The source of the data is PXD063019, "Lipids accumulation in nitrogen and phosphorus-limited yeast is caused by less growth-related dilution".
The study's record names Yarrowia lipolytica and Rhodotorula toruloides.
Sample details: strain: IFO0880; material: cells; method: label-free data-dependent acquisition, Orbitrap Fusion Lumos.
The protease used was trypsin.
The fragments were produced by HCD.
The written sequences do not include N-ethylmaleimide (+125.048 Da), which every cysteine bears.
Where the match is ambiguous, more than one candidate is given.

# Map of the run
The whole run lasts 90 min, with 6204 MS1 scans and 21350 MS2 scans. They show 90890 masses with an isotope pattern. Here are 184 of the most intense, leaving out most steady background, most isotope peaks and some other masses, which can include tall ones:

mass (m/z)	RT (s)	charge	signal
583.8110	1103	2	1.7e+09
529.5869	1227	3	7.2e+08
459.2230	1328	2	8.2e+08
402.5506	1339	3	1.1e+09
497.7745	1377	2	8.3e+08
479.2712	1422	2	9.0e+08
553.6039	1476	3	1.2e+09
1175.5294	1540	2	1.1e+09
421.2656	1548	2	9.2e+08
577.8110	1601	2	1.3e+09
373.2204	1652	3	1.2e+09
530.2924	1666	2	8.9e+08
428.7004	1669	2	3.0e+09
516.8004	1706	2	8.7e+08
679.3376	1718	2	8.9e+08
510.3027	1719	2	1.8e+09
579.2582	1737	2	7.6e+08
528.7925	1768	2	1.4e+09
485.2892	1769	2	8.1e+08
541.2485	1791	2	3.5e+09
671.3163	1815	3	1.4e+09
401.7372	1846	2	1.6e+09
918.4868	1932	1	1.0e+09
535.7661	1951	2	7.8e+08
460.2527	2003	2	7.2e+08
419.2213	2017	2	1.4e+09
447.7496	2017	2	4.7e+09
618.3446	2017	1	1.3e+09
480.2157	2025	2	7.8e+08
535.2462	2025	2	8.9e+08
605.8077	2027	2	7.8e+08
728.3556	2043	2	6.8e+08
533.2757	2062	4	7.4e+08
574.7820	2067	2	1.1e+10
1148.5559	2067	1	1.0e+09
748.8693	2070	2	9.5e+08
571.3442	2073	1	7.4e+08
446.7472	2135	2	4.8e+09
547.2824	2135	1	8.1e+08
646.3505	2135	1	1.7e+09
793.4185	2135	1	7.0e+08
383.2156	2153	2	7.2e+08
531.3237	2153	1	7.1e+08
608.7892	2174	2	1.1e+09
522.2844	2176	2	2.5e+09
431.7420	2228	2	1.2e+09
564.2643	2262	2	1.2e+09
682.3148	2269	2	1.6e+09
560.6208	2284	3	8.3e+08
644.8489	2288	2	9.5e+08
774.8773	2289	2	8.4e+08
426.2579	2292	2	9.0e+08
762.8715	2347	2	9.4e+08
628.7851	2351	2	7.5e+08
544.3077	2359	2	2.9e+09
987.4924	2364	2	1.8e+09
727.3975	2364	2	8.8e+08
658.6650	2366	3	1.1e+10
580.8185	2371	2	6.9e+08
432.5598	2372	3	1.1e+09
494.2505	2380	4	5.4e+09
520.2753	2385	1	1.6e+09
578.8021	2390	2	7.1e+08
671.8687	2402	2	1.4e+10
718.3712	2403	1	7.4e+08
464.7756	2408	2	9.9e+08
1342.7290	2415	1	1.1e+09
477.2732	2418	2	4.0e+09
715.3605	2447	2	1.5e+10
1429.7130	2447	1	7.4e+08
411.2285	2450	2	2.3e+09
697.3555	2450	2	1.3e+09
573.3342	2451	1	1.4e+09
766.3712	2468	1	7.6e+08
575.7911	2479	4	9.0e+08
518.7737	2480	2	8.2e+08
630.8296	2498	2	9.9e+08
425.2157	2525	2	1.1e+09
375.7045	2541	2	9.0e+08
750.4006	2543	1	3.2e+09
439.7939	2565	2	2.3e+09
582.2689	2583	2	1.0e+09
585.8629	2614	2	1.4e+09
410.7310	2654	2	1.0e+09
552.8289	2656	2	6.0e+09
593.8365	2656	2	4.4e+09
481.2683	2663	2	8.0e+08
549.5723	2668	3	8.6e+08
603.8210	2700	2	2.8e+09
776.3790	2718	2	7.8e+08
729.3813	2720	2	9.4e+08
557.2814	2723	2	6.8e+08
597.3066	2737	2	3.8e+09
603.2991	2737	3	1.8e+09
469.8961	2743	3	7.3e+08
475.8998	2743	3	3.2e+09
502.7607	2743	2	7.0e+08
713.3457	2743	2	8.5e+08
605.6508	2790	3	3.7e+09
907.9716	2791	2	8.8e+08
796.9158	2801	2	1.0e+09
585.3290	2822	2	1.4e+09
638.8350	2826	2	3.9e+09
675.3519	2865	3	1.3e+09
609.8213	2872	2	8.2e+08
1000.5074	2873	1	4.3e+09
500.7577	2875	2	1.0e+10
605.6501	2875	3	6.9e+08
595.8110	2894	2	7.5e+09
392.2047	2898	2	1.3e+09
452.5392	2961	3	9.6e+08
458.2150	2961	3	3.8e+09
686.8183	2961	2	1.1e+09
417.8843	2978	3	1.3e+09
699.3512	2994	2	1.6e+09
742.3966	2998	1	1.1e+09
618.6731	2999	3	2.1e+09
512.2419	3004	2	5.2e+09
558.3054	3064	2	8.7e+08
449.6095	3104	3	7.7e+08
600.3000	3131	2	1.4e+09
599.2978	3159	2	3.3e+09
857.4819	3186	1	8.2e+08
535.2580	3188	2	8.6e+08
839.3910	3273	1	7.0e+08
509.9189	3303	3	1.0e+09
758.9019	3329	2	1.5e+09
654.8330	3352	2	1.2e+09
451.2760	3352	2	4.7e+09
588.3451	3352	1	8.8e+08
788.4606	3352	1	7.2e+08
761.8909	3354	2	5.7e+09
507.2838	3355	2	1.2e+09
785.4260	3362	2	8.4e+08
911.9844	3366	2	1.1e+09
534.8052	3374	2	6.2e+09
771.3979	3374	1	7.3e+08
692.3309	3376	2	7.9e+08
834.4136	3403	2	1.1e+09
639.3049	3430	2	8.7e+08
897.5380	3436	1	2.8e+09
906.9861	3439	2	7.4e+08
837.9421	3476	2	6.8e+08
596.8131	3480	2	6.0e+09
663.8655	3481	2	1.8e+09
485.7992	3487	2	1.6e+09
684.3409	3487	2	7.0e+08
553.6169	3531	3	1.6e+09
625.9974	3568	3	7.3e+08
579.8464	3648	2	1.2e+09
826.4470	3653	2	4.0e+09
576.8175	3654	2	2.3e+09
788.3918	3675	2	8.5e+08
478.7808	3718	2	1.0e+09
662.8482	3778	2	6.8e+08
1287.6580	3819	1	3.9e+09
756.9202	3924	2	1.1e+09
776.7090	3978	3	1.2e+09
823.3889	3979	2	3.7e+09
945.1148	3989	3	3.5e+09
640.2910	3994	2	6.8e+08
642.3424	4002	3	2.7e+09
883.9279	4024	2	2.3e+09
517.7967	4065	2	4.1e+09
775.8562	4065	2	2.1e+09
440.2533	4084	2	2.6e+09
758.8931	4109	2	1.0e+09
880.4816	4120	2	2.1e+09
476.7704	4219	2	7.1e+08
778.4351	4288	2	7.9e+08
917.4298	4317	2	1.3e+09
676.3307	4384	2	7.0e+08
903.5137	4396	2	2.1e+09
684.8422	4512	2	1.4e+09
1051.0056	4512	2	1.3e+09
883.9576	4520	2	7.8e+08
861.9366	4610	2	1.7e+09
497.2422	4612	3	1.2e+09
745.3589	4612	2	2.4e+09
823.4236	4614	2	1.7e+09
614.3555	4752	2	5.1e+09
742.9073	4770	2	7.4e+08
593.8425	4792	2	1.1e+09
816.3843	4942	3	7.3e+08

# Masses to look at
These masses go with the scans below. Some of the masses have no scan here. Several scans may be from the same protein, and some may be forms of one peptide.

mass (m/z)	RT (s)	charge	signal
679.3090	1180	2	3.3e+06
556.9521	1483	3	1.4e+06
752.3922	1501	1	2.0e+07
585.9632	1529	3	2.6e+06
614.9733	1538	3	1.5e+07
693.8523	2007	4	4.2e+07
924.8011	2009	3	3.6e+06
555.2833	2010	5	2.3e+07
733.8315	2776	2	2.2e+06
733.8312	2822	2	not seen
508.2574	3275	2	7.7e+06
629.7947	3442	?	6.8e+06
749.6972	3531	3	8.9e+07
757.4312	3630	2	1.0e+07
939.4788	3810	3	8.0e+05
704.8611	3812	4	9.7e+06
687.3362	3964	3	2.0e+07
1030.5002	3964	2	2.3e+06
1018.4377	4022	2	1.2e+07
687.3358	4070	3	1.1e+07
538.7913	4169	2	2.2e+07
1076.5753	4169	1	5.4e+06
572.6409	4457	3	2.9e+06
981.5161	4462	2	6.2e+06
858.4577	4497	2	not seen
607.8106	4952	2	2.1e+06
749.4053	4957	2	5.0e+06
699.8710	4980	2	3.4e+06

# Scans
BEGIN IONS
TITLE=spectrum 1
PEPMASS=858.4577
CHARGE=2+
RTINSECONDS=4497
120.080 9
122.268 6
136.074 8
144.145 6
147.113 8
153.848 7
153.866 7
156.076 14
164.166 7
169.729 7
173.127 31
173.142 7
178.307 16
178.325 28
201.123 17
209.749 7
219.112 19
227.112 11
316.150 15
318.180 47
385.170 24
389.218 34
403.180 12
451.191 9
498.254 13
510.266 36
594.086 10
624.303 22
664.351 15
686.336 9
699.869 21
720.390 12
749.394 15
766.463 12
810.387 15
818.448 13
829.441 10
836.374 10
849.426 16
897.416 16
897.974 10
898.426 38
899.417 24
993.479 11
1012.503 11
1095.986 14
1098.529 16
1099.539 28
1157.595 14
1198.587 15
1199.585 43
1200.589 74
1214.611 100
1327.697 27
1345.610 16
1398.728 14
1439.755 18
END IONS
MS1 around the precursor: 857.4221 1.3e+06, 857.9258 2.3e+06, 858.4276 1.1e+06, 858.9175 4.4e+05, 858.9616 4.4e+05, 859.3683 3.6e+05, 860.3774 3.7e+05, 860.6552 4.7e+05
Candidates, best first:
1. AFVAIGDFEGHVGLGVK [probable, 90%]
Ions assigned:
120.080	imm(F)
147.113	y1
219.112	b2
318.180	b3
389.218	b4
664.351	y13²⁺
699.869	y14²⁺
766.463	y8
1157.595	y11
1214.611	y12
1327.697	y13
1398.728	y14

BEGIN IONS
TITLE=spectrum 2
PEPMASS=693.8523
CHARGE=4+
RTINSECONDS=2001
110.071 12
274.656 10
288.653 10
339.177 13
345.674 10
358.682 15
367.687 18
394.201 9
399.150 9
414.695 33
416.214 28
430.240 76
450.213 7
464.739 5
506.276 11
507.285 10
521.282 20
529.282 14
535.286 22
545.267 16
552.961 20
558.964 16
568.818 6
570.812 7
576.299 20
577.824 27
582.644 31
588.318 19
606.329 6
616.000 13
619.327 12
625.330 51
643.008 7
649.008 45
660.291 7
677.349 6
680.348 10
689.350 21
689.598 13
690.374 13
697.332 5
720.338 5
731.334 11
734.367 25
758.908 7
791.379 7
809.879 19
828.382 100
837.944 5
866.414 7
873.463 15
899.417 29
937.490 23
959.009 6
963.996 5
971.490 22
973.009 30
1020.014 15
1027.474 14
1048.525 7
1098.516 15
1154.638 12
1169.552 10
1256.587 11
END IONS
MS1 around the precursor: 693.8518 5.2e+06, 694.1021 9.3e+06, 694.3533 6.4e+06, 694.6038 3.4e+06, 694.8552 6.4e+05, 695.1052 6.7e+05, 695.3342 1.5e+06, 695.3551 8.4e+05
Candidates, best first:
1. RPAGGHTGPPLLPQHSAAQAPADDPASR [confident, 99%]
Ions assigned:
110.071	imm(H)
288.653	b6²⁺
339.177	b7²⁺
358.682	b8-H2O²⁺
367.687	b8²⁺
399.150	int PADD
414.695	y8²⁺
416.214	b9²⁺
430.240	y4
450.213	y9²⁺
464.739	b10²⁺
506.276	b15³⁺
521.282	b11²⁺
535.286	b16³⁺
545.267	y5
558.964	b17³⁺
568.818	b12-H2O²⁺
576.299	b6
577.824	b12²⁺
582.644	b18³⁺
625.330	b19³⁺
649.008	b20³⁺
660.291	y6
677.349	b7
680.348	y20³⁺
689.350	precursor-H2O⁴⁺
689.598	precursor-NH3⁴⁺
690.374	b14²⁺
697.332	y14²⁺
731.334	y7
734.367	b8
758.908	b15²⁺
809.879	y16²⁺
828.382	y8
837.944	b17²⁺
873.463	b18²⁺
899.417	y9
937.490	b19²⁺
963.996	b20-H2O²⁺
971.490	y19²⁺
973.009	b20²⁺
1020.014	y20²⁺
1027.474	y10
1048.525	y21²⁺
1098.516	y11
1154.638	b12
1169.552	y12
1256.587	y13

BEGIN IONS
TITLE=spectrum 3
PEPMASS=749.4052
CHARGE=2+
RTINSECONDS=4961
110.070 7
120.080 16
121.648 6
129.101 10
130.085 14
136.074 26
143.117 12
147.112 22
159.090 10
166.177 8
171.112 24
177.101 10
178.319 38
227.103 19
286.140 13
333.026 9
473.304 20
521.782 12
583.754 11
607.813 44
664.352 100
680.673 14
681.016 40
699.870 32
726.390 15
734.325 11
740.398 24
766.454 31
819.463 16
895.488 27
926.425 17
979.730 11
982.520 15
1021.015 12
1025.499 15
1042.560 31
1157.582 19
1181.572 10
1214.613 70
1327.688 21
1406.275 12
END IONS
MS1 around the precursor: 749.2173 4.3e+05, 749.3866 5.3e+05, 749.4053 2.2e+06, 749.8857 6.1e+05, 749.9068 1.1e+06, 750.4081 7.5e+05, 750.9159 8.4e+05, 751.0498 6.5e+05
Compared with scan 1, this peptide measures about 218.11 Da lighter. The peaks in common include that scan's y1, y8, y11, y12, y13, y13²⁺ and y14²⁺. Moved by the same mass: that scan's b4 to 171.112 (b2 here).
Candidates, best first:
1. VAIGDFEGHVGLGVK [confident, 99%]
Ions assigned:
110.070	imm(H)
120.080	imm(F)
129.101	y1-H2O
130.085	y1-NH3
143.117	a2
147.112	y1
171.112	b2
473.304	y5
521.782	y10²⁺
607.813	y12²⁺
664.352	y13²⁺
699.870	y14²⁺
740.398	precursor-H2O²⁺
766.454	y8
895.488	y9
926.425	b9
1025.499	b10
1042.560	y10
1157.582	y11
1214.613	y12
1327.688	y13

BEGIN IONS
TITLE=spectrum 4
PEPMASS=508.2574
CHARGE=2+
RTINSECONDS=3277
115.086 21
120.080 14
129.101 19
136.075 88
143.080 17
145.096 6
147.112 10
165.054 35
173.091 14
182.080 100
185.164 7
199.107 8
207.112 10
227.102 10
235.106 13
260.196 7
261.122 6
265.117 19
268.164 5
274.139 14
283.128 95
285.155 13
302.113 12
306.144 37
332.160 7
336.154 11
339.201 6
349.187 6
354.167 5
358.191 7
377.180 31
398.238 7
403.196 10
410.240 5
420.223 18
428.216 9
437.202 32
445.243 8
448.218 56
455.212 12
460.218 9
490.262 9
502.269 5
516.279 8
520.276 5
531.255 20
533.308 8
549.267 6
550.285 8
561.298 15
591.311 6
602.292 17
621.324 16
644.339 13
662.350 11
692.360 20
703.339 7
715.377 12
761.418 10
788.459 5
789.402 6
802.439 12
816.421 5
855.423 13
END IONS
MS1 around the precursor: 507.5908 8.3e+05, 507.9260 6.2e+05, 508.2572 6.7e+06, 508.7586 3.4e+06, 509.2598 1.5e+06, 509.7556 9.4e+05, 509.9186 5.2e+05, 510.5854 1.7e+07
Candidates, best first:
1. AAYAAITATY [confident, 99%]
Ions assigned:
115.086	a2
136.075	imm(Y)
143.080	b2
145.096	int TA-CO
173.091	int TA
182.080	y1
207.112	int AY-CO
235.106	int AY
265.117	y2-H2O
274.139	int TAT
283.128	y2
306.144	b3
336.154	y3-H2O
349.187	a4
354.167	y3
377.180	b4
420.223	a5
437.202	y4-H2O
448.218	b5
455.212	y4
533.308	a6
550.285	y5-H2O
561.298	b6
621.324	y6-H2O
644.339	b7-H2O
662.350	b7
692.360	y7-H2O
715.377	b8-H2O
816.421	b9-H2O
855.423	y8-H2O

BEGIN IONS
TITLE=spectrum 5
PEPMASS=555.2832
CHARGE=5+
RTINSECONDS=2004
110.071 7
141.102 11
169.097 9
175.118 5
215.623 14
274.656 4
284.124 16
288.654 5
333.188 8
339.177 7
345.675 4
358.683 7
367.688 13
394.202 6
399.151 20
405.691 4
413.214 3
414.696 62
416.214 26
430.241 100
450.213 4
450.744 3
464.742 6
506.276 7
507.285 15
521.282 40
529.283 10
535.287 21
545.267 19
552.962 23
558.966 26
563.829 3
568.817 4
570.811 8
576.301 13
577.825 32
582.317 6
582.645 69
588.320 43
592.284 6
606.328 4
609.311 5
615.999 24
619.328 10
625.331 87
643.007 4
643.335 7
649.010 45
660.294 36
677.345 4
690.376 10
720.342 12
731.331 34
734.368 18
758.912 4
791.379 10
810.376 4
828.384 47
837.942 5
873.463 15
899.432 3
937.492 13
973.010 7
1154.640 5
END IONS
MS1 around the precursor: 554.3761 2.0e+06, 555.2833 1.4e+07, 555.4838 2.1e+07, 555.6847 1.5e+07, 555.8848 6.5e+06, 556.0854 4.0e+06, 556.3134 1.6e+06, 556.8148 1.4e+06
The same neutral mass as scan 2, at another charge and at about the same time. Recurring here: scan 2's b20³⁺, y4, y5, y6, y7, y8, y8²⁺ and y9²⁺.
Candidates, best first:
1. RPAGGHTGPPLLPQHSAAQAPADDPASR [confident, 99%]
Ions assigned:
110.071	imm(H)
141.102	int PA-CO
169.097	int PA
175.118	y1
215.623	y4²⁺
284.124	int PAD
288.654	b6²⁺
333.188	y3
339.177	b7²⁺
358.683	b8-H2O²⁺
367.688	b8²⁺
399.151	int PADD
405.691	y8-H2O²⁺
413.214	y4-NH3
414.696	y8²⁺
416.214	b9²⁺
430.241	y4
450.213	y9²⁺
464.742	b10²⁺
506.276	b15³⁺
521.282	b11²⁺
535.287	b16³⁺
545.267	y5
558.966	b17³⁺
568.817	b12-H2O²⁺
576.301	b6
577.825	b12²⁺
582.645	b18³⁺
592.284	int PQHSAA
625.331	b19³⁺
649.010	b20³⁺
660.294	y6
677.345	b7
690.376	b14²⁺
731.331	y7
734.368	b8
758.912	b15²⁺
810.376	y8-H2O
828.384	y8
837.942	b17²⁺
873.463	b18²⁺
937.492	b19²⁺
973.010	b20²⁺
1154.640	b12

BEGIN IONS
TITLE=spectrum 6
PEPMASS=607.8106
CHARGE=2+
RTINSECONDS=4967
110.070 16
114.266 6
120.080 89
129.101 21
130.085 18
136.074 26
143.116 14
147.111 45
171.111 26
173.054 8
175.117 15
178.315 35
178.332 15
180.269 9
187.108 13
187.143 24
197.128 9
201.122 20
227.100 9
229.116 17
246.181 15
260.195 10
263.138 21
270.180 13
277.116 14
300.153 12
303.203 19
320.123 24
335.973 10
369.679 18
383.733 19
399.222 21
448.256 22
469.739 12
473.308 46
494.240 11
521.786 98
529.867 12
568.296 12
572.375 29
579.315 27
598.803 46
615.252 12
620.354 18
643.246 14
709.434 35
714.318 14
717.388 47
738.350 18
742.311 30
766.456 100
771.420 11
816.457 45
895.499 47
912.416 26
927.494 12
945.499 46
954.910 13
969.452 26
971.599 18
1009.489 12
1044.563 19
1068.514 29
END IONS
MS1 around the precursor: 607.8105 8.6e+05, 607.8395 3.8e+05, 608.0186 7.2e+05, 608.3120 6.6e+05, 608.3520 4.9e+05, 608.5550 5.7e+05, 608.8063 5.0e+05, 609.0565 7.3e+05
Relative to scan 3, this peptide measures about 283.19 Da lighter. The peaks in common include that scan's y1, y5, y8, y9 and y10²⁺. Moved by the same mass: that scan's b9 to 643.246 (b6 here), b10 to 742.311 (b7 here).
Candidates, best first:
1. GDFEGHVGLGVK [confident, 99%]
Ions assigned:
110.070	imm(H)
120.080	imm(F)
129.101	y1-H2O
130.085	y1-NH3
143.116	int GL-CO
147.111	y1
171.111	int GL
173.054	b2
246.181	y2
270.180	int VGL
277.116	int FE
303.203	y3
320.123	b3
383.733	y8²⁺
448.256	y9²⁺
473.308	y5
521.786	y10²⁺
572.375	y6
598.803	precursor-H2O²⁺
615.252	a6
643.246	b6
709.434	y7
714.318	a7
742.311	b7
766.456	y8
895.499	y9
912.416	b9
1068.514	b11

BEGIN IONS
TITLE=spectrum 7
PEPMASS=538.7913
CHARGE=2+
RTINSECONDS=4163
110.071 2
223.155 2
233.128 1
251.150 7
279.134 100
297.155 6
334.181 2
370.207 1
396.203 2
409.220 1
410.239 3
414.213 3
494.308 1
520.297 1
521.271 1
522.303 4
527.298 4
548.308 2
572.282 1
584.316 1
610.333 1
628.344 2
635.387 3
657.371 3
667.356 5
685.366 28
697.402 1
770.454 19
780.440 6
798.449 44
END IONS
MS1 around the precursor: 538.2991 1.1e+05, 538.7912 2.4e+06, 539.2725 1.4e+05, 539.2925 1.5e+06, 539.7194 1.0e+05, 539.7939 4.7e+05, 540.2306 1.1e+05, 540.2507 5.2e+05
Candidates, best first:
1. HLYITGLPY [confident, 99%]
Ions assigned:
110.071	imm(H)
223.155	a2
251.150	b2
279.134	y2
334.181	b6-H2O²⁺
396.203	b3-H2O
414.213	b3
527.298	b4
610.333	b5-H2O
628.344	b5
657.371	a6
667.356	b6-H2O
685.366	b6
770.454	a7
780.440	b7-H2O
798.449	b7

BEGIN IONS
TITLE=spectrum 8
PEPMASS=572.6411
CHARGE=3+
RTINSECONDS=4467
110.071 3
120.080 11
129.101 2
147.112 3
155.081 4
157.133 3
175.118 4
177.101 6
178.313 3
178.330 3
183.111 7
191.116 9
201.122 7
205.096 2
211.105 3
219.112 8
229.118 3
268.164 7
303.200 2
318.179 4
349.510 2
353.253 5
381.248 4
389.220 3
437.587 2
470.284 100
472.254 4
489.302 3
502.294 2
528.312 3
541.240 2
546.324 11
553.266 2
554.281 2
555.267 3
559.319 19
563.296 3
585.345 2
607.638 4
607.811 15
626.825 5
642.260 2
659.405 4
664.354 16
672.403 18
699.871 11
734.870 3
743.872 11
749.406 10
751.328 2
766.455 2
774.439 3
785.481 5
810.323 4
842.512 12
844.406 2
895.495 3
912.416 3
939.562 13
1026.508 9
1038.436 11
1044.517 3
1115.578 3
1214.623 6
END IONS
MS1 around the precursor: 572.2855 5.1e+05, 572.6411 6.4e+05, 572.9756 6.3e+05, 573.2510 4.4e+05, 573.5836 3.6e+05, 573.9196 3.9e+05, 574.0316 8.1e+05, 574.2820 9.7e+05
The same neutral mass as scan 1, in a different charge state and at about the same time. Recurring here: scan 1's b2, b3, b4, y1, y8, y12, y13²⁺ and y14²⁺.
Candidates, best first:
1. AFVAIGDFEGHVGLGVK [confident, 99%]
Ions assigned:
110.071	imm(H)
120.080	imm(F)
129.101	y1-H2O
147.112	y1
191.116	a2
219.112	b2
303.200	y3
318.179	b3
389.220	b4
502.294	b5
559.319	b6
607.811	y12²⁺
664.354	y13²⁺
699.871	y14²⁺
749.406	y15²⁺
766.455	y8
895.495	y9
1214.623	y12
Likely also present: GFPGLIGVVER, charge 2, m/z 572.33; its peaks: y1 175.118, b2 205.096, b5 472.254, y6 672.403, y7 785.481, y8 842.512, y9 939.562

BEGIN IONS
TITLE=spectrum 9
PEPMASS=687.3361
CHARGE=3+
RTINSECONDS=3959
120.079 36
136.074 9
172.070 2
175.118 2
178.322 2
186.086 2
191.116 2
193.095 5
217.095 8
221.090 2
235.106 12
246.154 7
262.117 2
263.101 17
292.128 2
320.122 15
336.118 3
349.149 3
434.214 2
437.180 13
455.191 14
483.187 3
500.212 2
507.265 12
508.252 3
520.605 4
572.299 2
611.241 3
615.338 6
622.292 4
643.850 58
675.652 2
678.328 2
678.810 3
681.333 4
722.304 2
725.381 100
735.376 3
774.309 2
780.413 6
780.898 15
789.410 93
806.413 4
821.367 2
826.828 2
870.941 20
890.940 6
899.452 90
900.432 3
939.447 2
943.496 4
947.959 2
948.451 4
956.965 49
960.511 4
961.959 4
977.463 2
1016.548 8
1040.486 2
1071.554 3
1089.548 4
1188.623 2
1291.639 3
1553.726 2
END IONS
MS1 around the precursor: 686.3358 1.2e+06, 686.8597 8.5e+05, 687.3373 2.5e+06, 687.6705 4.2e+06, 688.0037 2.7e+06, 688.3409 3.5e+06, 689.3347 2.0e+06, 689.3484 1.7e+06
Candidates, best first:
1. FN[Deamidated]GYQYGGRPLALDFNAR [confident, 99%]
Ions assigned:
120.079	imm(F)
136.074	imm(Y)
175.118	y1
186.086	int NA
193.095	int GY-CO
221.090	int GY
235.106	a2
246.154	y2
262.117	int FN
263.101	b2
292.128	a3
320.122	b3
336.118	int N[Deamidated]GY
349.149	int GYQ
434.214	int YGGR
455.191	a4
483.187	b4
507.265	y4
611.241	b5
615.338	y11²⁺
622.292	y5
643.850	y12²⁺
681.333	precursor-H2O³⁺
725.381	y13²⁺
735.376	y6
774.309	b6
780.898	y14-NH3²⁺
789.410	y14²⁺
806.413	y7
870.941	y15²⁺
890.940	y16-NH3²⁺
899.452	y16²⁺
947.959	y17-H2O²⁺
948.451	y17-NH3²⁺
956.965	y17²⁺
1016.548	y9
1553.726	b14

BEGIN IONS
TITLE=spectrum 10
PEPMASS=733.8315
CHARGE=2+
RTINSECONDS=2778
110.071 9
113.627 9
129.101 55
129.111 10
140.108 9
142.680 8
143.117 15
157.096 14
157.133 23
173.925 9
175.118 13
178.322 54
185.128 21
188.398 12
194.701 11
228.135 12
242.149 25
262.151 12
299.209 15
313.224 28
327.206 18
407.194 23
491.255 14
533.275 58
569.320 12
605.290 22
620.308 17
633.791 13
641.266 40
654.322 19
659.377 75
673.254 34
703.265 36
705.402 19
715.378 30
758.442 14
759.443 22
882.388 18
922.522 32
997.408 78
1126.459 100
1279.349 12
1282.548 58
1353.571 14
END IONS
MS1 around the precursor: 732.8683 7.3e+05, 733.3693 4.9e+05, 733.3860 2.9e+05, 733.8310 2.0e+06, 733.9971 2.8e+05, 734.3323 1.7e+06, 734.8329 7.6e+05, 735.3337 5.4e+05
Candidates, best first:
1. LAGVEDCYTQSR [confident, 99%]
Ions assigned:
157.133	a2
175.118	y1
185.128	b2
228.135	int AGV
242.149	b3
262.151	y2
491.255	y4
654.322	y5
882.388	y6
997.408	y7
1126.459	y8
1282.548	y10
1353.571	y11

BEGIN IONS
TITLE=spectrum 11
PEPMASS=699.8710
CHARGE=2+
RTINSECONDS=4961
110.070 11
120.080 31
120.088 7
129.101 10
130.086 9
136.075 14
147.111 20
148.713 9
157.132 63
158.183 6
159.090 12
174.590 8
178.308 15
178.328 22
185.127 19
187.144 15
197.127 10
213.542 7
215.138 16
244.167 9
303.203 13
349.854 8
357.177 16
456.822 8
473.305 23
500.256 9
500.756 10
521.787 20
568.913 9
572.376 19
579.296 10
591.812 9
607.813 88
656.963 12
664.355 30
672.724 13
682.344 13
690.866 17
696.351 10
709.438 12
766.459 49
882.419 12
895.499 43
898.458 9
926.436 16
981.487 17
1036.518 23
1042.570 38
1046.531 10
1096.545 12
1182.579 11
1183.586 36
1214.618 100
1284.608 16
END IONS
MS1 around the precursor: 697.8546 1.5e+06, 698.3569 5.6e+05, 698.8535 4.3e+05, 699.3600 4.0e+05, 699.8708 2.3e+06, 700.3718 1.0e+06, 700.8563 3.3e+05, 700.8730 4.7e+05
Compared with scan 3, the neutral mass is about 99.07 Da lighter. The peaks in common include scan 3's y5, y8, y9, y10, y10²⁺, y12, y12²⁺ and y13²⁺. Shifted by that mass: that scan's b10 to 926.436 (b9 here).
Candidates, best first:
1. AIGDFEGHVGLGVK [confident, 99%]
Ions assigned:
110.070	imm(H)
120.080	imm(F)
129.101	y1-H2O
130.086	y1-NH3
147.111	y1
157.132	a2
185.127	b2
303.203	y3
357.177	b4
473.305	y5
521.787	y10²⁺
572.376	y6
579.296	y11²⁺
607.813	y12²⁺
664.355	y13²⁺
690.866	precursor-H2O²⁺
709.438	y7
766.459	y8
895.499	y9
926.436	b9
1042.570	y10
1096.545	b11
1214.618	y12

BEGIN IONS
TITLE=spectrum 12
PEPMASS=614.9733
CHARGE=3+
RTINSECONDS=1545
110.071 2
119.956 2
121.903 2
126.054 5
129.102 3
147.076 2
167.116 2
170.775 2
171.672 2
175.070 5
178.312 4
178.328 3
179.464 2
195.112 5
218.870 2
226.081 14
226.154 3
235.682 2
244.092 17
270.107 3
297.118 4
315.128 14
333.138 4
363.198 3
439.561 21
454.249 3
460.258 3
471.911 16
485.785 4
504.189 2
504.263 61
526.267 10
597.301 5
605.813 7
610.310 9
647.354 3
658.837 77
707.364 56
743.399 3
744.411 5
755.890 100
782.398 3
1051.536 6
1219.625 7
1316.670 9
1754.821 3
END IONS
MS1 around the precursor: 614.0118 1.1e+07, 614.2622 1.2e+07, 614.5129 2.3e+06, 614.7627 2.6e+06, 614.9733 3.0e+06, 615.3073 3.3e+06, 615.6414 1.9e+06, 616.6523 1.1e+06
Candidates, best first:
1. SSSAPPPPAPTAAEQHAAR [probable, 90%]
Ions assigned:
110.071	imm(H)
147.076	a2
167.116	int PP-CO
175.070	b2
195.112	int PP
244.092	b3-H2O
315.128	b4-H2O
333.138	b4
454.249	y4
460.258	int PPPPA
526.267	y10²⁺
610.310	y12²⁺
658.837	y13²⁺
707.364	y14²⁺
755.890	y15²⁺
782.398	y7
1051.536	y10
1219.625	y12
1316.670	y13

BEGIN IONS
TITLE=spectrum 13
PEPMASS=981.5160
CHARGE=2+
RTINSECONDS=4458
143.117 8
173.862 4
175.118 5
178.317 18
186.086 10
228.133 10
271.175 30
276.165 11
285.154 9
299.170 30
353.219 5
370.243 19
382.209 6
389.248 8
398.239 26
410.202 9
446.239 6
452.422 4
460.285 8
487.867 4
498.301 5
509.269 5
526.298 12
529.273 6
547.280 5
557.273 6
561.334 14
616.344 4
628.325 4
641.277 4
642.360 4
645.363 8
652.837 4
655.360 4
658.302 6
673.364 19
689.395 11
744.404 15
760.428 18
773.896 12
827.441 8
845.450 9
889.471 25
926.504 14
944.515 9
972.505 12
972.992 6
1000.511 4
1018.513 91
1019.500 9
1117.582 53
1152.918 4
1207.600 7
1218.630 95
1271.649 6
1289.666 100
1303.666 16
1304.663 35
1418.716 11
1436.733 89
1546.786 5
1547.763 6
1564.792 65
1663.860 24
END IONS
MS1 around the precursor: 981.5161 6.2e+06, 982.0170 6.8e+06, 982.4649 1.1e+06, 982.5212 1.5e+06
Candidates, best first:
1. GAGIVQFATVEEAQTAITR [confident, 99%]
Ions assigned:
175.118	y1
186.086	b3
228.133	int VQ
271.175	a4
276.165	y2
299.170	b4
370.243	a5
389.248	y3
398.239	b5
446.239	int VQFA
460.285	y4
498.301	a6
509.269	b6-NH3
526.298	b6
561.334	y5
655.360	b7-H2O
673.364	b7
689.395	y6
744.404	b8
760.428	y7
773.896	y14-H2O²⁺
827.441	b9-H2O
845.450	b9
889.471	y8
926.504	b10-H2O
944.515	b10
972.505	precursor-H2O²⁺
1000.511	y9-H2O
1018.513	y9
1117.582	y10
1218.630	y11
1271.649	y12-H2O
1289.666	y12
1418.716	y13-H2O
1436.733	y13
1546.786	y14-H2O
1547.763	y14-NH3
1564.792	y14
1663.860	y15

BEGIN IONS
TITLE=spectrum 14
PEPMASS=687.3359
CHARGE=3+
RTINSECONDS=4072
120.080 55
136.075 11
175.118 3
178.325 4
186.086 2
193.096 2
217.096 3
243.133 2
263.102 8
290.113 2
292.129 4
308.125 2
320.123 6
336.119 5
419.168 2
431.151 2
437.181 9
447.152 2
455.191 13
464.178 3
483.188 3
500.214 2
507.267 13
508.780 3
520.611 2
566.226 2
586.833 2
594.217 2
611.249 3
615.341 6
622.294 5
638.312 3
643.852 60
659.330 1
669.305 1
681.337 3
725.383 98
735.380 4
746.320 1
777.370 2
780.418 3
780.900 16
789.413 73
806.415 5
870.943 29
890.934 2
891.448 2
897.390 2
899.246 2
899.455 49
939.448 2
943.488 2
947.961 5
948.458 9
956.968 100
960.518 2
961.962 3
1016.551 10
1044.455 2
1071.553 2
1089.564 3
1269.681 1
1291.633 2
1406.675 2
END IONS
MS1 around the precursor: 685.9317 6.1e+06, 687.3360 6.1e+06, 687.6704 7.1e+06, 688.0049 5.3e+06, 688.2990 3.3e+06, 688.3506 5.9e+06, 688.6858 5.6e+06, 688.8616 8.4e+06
Same precursor as scan 9, but 2 min later. The peaks in common include that scan's y9, y11²⁺, y12²⁺, y13²⁺, y14²⁺, y15²⁺, y16²⁺ and y17²⁺.
Candidates, best first:
1. FN[Deamidated]GYQYGGRPLALDFNAR [confident, 99%]
Ions assigned:
120.080	imm(F)
136.075	imm(Y)
175.118	y1
186.086	int NA
263.102	b2
292.129	a3
320.123	b3
336.119	int N[Deamidated]GY
455.191	a4
464.178	int N[Deamidated]GYQ
483.188	b4
507.267	y4
508.780	y9²⁺
586.833	y10²⁺
594.217	b5-NH3
611.249	b5
615.341	y11²⁺
622.294	y5
638.312	y17³⁺
643.852	y12²⁺
681.337	precursor-H2O³⁺
725.383	y13²⁺
735.380	y6
777.370	b14²⁺
780.900	y14-NH3²⁺
789.413	y14²⁺
806.415	y7
870.943	y15²⁺
890.934	y16-NH3²⁺
899.455	y16²⁺
947.961	y17-H2O²⁺
948.458	y17-NH3²⁺
956.968	y17²⁺
1016.551	y9
1044.455	b9
1269.681	y12-NH3

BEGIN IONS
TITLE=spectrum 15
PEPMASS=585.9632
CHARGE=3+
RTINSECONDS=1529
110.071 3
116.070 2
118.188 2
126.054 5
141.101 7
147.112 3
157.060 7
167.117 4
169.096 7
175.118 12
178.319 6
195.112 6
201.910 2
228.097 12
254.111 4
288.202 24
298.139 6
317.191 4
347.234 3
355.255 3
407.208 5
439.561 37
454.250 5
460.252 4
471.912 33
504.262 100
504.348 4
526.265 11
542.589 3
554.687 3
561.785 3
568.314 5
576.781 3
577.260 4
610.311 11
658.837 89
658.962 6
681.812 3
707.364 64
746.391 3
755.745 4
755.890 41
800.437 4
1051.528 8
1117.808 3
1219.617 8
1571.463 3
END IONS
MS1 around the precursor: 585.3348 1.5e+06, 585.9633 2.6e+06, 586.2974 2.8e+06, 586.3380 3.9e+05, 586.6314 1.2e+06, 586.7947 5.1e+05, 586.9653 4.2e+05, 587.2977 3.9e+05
Against scan 12, the neutral mass is about 87.03 Da lighter. Shared peaks include that scan's y4, y10, y10²⁺, y12, y12²⁺, y13²⁺, y14²⁺ and y15²⁺.
Candidates, best first:
1. SSAPPPPAPTAAEQHAAR [confident, 99%]
Ions assigned:
110.071	imm(H)
141.101	int AP-CO
157.060	b2-H2O
167.117	int PP-CO
169.096	int AP
175.118	y1
195.112	int PP
228.097	b3-H2O
317.191	y3
454.250	y4
460.252	int PPPPA
504.262	y15³⁺
526.265	y10²⁺
561.785	y11²⁺
610.311	y12²⁺
658.837	y13²⁺
707.364	y14²⁺
755.890	y15²⁺
1051.528	y10
1219.617	y12

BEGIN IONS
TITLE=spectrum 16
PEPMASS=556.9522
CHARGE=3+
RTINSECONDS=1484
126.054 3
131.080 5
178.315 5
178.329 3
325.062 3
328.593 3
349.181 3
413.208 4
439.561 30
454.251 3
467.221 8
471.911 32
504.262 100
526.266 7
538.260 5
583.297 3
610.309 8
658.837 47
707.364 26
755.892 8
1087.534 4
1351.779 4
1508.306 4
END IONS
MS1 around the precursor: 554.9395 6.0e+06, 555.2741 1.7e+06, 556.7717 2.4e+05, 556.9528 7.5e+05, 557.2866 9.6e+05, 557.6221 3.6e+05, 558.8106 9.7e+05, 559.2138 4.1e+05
Compared with scan 15, the neutral mass is about 87.03 Da lighter. The peaks in common include that scan's y4, y10²⁺, y12²⁺, y13²⁺, y14²⁺, y15²⁺ and y15³⁺.
Candidates, best first:
1. SAPPPPAPTAAEQHAAR [probable, 90%]
Ions assigned:
131.080	a2
454.251	y4
471.911	y14³⁺
504.262	y15³⁺
526.266	y10²⁺
610.309	y12²⁺
658.837	y13²⁺
707.364	y14²⁺
755.892	y15²⁺
1087.534	b12

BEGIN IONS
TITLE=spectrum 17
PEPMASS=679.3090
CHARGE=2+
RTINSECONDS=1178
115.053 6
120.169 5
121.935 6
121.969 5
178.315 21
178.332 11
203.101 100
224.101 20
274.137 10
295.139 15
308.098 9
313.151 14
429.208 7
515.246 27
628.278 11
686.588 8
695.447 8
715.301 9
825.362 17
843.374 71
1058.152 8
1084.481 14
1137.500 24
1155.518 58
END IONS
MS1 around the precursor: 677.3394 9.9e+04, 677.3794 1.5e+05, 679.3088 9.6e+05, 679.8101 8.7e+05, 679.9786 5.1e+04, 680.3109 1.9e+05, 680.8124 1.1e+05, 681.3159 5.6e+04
Candidates, best first:
1. HAAGGYASQPGSAPS [probable, 90%]
Ions assigned:
203.101	y2
274.137	y3
295.139	int SQP-H2O
313.151	int SQP
515.246	y6
628.278	b7
825.362	b9-H2O
843.374	b9
1084.481	b12
1137.500	b13-H2O
1155.518	b13

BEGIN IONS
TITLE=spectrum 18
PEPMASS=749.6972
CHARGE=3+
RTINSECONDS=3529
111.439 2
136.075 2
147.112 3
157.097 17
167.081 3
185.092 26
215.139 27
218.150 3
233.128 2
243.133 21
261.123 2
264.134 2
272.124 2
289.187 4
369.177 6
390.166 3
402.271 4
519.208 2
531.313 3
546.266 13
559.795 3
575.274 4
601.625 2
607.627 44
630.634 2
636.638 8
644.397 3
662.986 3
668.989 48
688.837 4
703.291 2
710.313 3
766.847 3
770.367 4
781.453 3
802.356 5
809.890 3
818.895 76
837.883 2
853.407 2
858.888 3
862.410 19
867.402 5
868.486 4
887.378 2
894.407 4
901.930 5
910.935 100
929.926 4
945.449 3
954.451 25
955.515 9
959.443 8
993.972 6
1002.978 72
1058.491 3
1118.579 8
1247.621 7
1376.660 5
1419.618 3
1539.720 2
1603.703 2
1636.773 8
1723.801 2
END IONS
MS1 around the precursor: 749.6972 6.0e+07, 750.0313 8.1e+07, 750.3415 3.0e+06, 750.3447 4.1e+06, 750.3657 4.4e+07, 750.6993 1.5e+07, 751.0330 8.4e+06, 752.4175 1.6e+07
Candidates, best first:
1. IEPSPSPYEEYSSHLQ[Deamidated]LAAK [confident, 99%]
Ions assigned:
136.075	imm(Y)
147.112	y1
157.097	int PS-CO
167.081	int PS-H2O
185.092	int PS
215.139	a2
218.150	y2
233.128	int PY-CO
243.133	b2
261.123	int PY
272.124	int SPS
289.187	y3
369.177	int PSPS
390.166	int PYE
402.271	y4
519.208	int PYEE
531.313	y5
559.795	y10²⁺
636.638	y17³⁺
644.397	y6
668.989	y18³⁺
688.837	y12²⁺
703.291	int PSPYEE
770.367	y13²⁺
781.453	y7
802.356	b14²⁺
809.890	y14-H2O²⁺
818.895	y14²⁺
853.407	b8-H2O
858.888	b15²⁺
862.410	y15²⁺
868.486	y8
901.930	y16-H2O²⁺
910.935	y16²⁺
945.449	y17-H2O²⁺
954.451	y17²⁺
955.515	y9
993.972	y18-H2O²⁺
1002.978	y18²⁺
1058.491	y19-H2O²⁺
1118.579	y10
1247.621	y11
1376.660	y12
1539.720	y13
1603.703	b14
1636.773	y14
1723.801	y15

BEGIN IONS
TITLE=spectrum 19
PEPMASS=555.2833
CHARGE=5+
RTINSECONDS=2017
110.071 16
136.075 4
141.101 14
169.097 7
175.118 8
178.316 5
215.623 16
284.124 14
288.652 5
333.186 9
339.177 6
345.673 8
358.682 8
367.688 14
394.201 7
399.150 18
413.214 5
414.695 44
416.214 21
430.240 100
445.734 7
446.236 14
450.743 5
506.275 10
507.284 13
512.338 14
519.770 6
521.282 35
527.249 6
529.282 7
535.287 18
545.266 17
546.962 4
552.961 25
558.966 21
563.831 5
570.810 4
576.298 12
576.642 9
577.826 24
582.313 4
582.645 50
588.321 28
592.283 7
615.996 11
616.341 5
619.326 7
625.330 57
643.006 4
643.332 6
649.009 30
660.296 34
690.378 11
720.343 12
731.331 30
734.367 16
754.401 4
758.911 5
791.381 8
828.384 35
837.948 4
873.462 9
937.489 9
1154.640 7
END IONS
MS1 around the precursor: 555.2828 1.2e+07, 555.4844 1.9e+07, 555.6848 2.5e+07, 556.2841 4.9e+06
The same neutral mass as scan 2, in a different charge state and at about the same time. The peaks in common include scan 2's b19³⁺, b20³⁺, y4, y5, y6, y7, y8 and y8²⁺.
Candidates, best first:
1. RPAGGHTGPPLLPQHSAAQAPADDPASR [confident, 99%]
Ions assigned:
110.071	imm(H)
141.101	int PA-CO
169.097	int PA
175.118	y1
215.623	y4²⁺
284.124	int PAD
288.652	b6²⁺
333.186	y3
339.177	b7²⁺
358.682	b8-H2O²⁺
367.688	b8²⁺
399.150	int PADD
413.214	y4-NH3
414.695	y8²⁺
416.214	b9²⁺
430.240	y4
506.275	b15³⁺
521.282	b11²⁺
535.287	b16³⁺
545.266	y5
558.966	b17³⁺
576.298	b6
577.826	b12²⁺
582.645	b18³⁺
592.283	int PQHSAA
625.330	b19³⁺
649.009	b20³⁺
660.296	y6
690.378	b14²⁺
731.331	y7
734.367	b8
758.911	b15²⁺
828.384	y8
837.948	b17²⁺
873.462	b18²⁺
937.489	b19²⁺
1154.640	b12

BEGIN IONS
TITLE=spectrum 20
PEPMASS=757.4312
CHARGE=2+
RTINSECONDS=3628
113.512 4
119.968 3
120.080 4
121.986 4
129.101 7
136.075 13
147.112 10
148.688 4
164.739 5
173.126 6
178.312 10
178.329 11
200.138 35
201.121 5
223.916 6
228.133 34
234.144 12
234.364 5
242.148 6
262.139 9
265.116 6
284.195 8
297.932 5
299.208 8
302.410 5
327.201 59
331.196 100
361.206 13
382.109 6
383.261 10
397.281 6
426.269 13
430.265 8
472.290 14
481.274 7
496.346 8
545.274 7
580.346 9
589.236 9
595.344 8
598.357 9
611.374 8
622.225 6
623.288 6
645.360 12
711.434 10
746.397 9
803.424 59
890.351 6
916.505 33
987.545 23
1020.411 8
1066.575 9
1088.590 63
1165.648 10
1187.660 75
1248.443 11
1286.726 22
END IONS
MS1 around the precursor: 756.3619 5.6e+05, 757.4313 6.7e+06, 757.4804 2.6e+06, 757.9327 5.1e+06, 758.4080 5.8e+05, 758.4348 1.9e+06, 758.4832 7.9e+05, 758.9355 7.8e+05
Candidates, best first:
1. NLVVTALGTGSAVPSK [confident, 99%]
Ions assigned:
129.101	y1-H2O
147.112	y1
173.126	int VT-CO
200.138	a2
201.121	int VT
228.133	b2
234.144	y2
242.148	int ALG
299.208	a3
327.201	b3
331.196	y3
426.269	b4
430.265	y4
580.346	b6-H2O
598.357	b6
645.360	y7
711.434	b7
746.397	y8
803.424	y9
916.505	y10
987.545	y11
1066.575	b12-H2O
1088.590	y12
1165.648	b13-H2O
1187.660	y13
1286.726	y14

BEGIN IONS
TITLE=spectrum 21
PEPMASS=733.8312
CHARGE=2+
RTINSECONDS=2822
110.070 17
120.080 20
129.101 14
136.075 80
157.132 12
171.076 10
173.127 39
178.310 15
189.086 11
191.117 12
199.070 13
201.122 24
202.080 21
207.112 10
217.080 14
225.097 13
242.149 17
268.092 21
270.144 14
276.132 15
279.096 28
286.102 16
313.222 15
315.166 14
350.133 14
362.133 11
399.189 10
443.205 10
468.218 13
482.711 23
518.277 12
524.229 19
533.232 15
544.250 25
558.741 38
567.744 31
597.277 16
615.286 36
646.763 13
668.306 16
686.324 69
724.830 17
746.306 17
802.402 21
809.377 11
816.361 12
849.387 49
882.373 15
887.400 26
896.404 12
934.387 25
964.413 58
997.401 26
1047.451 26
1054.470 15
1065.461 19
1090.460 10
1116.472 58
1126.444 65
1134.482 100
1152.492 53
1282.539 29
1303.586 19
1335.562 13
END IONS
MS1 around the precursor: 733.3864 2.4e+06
Same precursor as scan 10. The peaks in common include that scan's b3, y6, y7, y8 and y10.
Candidates, best first:
1. LAGVEDCYTQSR [probable, 85%]
Ions assigned:
136.075	imm(Y)
157.132	a2
242.149	b3
724.830	precursor-H2O²⁺
882.373	y6
997.401	y7
1126.444	y8
1282.539	y10
1335.562	y11-H2O

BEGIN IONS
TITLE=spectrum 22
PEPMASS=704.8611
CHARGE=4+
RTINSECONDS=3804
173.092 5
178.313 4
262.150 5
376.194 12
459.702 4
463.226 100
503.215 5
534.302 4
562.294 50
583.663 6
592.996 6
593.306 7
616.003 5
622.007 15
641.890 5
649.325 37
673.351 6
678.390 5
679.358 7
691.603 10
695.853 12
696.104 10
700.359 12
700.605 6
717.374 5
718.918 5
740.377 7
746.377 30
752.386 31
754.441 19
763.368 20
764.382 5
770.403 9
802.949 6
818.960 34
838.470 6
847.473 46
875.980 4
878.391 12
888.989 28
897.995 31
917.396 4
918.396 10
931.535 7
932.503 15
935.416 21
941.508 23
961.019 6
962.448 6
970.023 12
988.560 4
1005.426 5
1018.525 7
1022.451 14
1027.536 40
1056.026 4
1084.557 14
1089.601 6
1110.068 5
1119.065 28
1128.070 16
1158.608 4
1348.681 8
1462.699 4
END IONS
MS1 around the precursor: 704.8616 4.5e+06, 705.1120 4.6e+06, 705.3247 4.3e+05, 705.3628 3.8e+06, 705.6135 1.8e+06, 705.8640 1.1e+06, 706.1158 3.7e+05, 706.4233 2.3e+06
Candidates, best first:
1. ATSPVHLPPLRLPGAEGTSGDNSVSNSR [confident, 99%]
Ions assigned:
173.092	b2
262.150	y2
376.194	y3
459.702	y9-NH3²⁺
463.226	y4
503.215	y10-NH3²⁺
562.294	y5
593.306	b6
641.890	b12²⁺
649.325	y6
700.359	precursor-H2O⁴⁺
700.605	precursor-NH3⁴⁺
718.918	b14²⁺
752.386	b23³⁺
754.441	b15²⁺
763.368	y7
818.960	b16²⁺
838.470	b17-H2O²⁺
847.473	b17²⁺
878.391	y8
888.989	b18-H2O²⁺
897.995	b18²⁺
918.396	y9-NH3
932.503	b19-H2O²⁺
935.416	y9
941.508	b19²⁺
961.019	b20-H2O²⁺
970.023	b20²⁺
1005.426	y10-NH3
1018.525	b21-H2O²⁺
1022.451	y10
1027.536	b21²⁺
1056.026	y21²⁺
1084.557	b22²⁺
1119.065	b23-H2O²⁺
1128.070	b23²⁺

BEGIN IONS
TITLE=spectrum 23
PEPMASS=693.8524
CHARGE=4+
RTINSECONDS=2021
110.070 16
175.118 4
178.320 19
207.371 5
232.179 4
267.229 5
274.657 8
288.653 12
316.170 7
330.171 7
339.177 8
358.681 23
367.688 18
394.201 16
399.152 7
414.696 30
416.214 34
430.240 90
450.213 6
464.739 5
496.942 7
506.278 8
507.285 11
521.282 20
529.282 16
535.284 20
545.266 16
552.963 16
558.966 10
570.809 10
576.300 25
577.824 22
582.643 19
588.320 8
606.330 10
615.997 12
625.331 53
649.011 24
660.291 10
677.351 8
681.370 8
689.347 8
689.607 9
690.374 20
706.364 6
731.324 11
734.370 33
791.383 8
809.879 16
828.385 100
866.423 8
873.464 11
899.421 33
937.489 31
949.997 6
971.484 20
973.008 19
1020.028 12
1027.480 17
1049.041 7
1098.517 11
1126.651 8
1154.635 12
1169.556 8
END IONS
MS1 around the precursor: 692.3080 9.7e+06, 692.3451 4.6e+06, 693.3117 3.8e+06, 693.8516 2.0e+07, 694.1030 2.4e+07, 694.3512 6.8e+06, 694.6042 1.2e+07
Same neutral mass as scan 19, at another charge and at about the same time. The peaks in common include scan 19's b20³⁺, y1, y4, y5, y6, y7, y8 and y8²⁺.
Candidates, best first:
1. RPAGGHTGPPLLPQHSAAQAPADDPASR [confident, 99%]
Ions assigned:
110.070	imm(H)
175.118	y1
288.653	b6²⁺
330.171	b7-H2O²⁺
339.177	b7²⁺
358.681	b8-H2O²⁺
367.688	b8²⁺
399.152	int PADD
414.696	y8²⁺
416.214	b9²⁺
430.240	y4
450.213	y9²⁺
464.739	b10²⁺
506.278	b15³⁺
521.282	b11²⁺
535.284	b16³⁺
545.266	y5
558.966	b17³⁺
576.300	b6
577.824	b12²⁺
582.643	b18³⁺
625.331	b19³⁺
649.011	b20³⁺
660.291	y6
677.351	b7
689.347	precursor-H2O⁴⁺
690.374	b14²⁺
731.324	y7
734.370	b8
809.879	y16²⁺
828.385	y8
866.423	y17²⁺
873.464	b18²⁺
899.421	y9
937.489	b19²⁺
971.484	y19²⁺
973.008	b20²⁺
1020.028	y20²⁺
1027.480	y10
1098.517	y11
1126.651	a12
1154.635	b12
1169.556	y12

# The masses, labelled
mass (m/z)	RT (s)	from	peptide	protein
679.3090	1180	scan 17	HAAGGYASQPGSAPS	BY PROTMAP: gi|342319048|gb|EGU11000.1| putative DNA-binding protein cre-1 [Rhodotorula glutinis ATCC 204091] (A0A0K3CPK2)
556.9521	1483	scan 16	SAPPPPAPTAAEQHAAR	Presequence translocated-associated motor subunit PAM17 (A0A061BCN4)
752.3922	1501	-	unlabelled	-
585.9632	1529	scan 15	SSAPPPPAPTAAEQHAAR	Presequence translocated-associated motor subunit PAM17 (A0A061BCN4)
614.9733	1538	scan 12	SSSAPPPPAPTAAEQHAAR	Presequence translocated-associated motor subunit PAM17 (A0A061BCN4)
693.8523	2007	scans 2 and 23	RPAGGHTGPPLLPQHSAAQAPADDPASR	BY PROTMAP: gi|342319048|gb|EGU11000.1| putative DNA-binding protein cre-1 [Rhodotorula glutinis ATCC 204091] (A0A0K3CPK2)
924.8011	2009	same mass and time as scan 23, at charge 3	RPAGGHTGPPLLPQHSAAQAPADDPASR	BY PROTMAP: gi|342319048|gb|EGU11000.1| putative DNA-binding protein cre-1 [Rhodotorula glutinis ATCC 204091] (A0A0K3CPK2)
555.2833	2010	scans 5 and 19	RPAGGHTGPPLLPQHSAAQAPADDPASR	BY PROTMAP: gi|342319048|gb|EGU11000.1| putative DNA-binding protein cre-1 [Rhodotorula glutinis ATCC 204091] (A0A0K3CPK2)
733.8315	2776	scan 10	LAGVEDCYTQSR	Small ribosomal subunit protein uS5 (A0A061AXW8)
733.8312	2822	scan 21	LAGVEDCYTQSR	Small ribosomal subunit protein uS5 (A0A061AXW8)
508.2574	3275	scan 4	AAYAAITATY	Small ribosomal subunit protein uS5 (A0A061AXW8)
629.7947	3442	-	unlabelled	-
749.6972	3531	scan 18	IEPSPSPYEEYSSHLQ[Deamidated]LAAK	Small ribosomal subunit protein uS5 (A0A061AXW8)
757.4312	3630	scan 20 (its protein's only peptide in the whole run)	NLVVTALGTGSAVPSK	ribonuclease Z (A0A2T0A267) (rests on one peptide)
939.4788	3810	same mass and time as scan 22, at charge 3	ATSPVHLPPLRLPGAEGTSGDNSVSNSR	BY PROTMAP: gi|342319048|gb|EGU11000.1| putative DNA-binding protein cre-1 [Rhodotorula glutinis ATCC 204091] (A0A0K3CPK2)
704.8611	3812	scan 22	ATSPVHLPPLRLPGAEGTSGDNSVSNSR	BY PROTMAP: gi|342319048|gb|EGU11000.1| putative DNA-binding protein cre-1 [Rhodotorula glutinis ATCC 204091] (A0A0K3CPK2)
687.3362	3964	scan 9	FN[Deamidated]GYQYGGRPLALDFNAR	RRM domain-containing protein (A0A2T0AF58)
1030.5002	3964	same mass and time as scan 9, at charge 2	FN[Deamidated]GYQYGGRPLALDFNAR	RRM domain-containing protein (A0A2T0AF58)
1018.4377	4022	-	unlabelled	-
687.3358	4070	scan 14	FN[Deamidated]GYQYGGRPLALDFNAR	RRM domain-containing protein (A0A2T0AF58)
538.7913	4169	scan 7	HLYITGLPY	RRM domain-containing protein (A0A2T0AF58)
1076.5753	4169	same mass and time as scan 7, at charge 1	HLYITGLPY	RRM domain-containing protein (A0A2T0AF58)
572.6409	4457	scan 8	AFVAIGDFEGHVGLGVK	Small ribosomal subunit protein uS5 (A0A061AXW8)
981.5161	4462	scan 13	GAGIVQFATVEEAQTAITR	RRM domain-containing protein (A0A2T0AF58)
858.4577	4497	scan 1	AFVAIGDFEGHVGLGVK	Small ribosomal subunit protein uS5 (A0A061AXW8)
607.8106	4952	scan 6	GDFEGHVGLGVK	Small ribosomal subunit protein uS5 (A0A061AXW8)
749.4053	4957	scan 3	VAIGDFEGHVGLGVK	Small ribosomal subunit protein uS5 (A0A061AXW8)
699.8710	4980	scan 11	AIGDFEGHVGLGVK	Small ribosomal subunit protein uS5 (A0A061AXW8)

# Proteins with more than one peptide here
- Scans 1, 3, 4, 6, 8, 10, 11, 18 and 21: 7 peptides of Small ribosomal subunit protein uS5 (FGENESH: predicted gene_3.548, A0A061AXW8). These scans cover residues 103-119, 193-204, 216-225 and 236-255 of its 258 residues.
- Scans 2, 5, 17, 19, 22 and 23: 3 peptides of BY PROTMAP: gi|342319048|gb|EGU11000.1| putative DNA-binding protein cre-1 [Rhodotorula glutinis ATCC 204091] (FGENESH: predicted gene_14.38, A0A0K3CPK2). These scans cover residues 407-434, 585-612 and 682-696 of its 728 residues.
- Scans 7, 9, 13 and 14: 3 peptides of RRM domain-containing protein (AAT19DRAFT_12053, A0A2T0AF58). These scans cover residues 255-263 and 451-487 of its 520 residues.
- Scans 12, 15 and 16: 3 peptides of Presequence translocated-associated motor subunit PAM17 (RHTO0S_15e01068g, A0A061BCN4). These scans cover residues 30-48 of its 204 residues.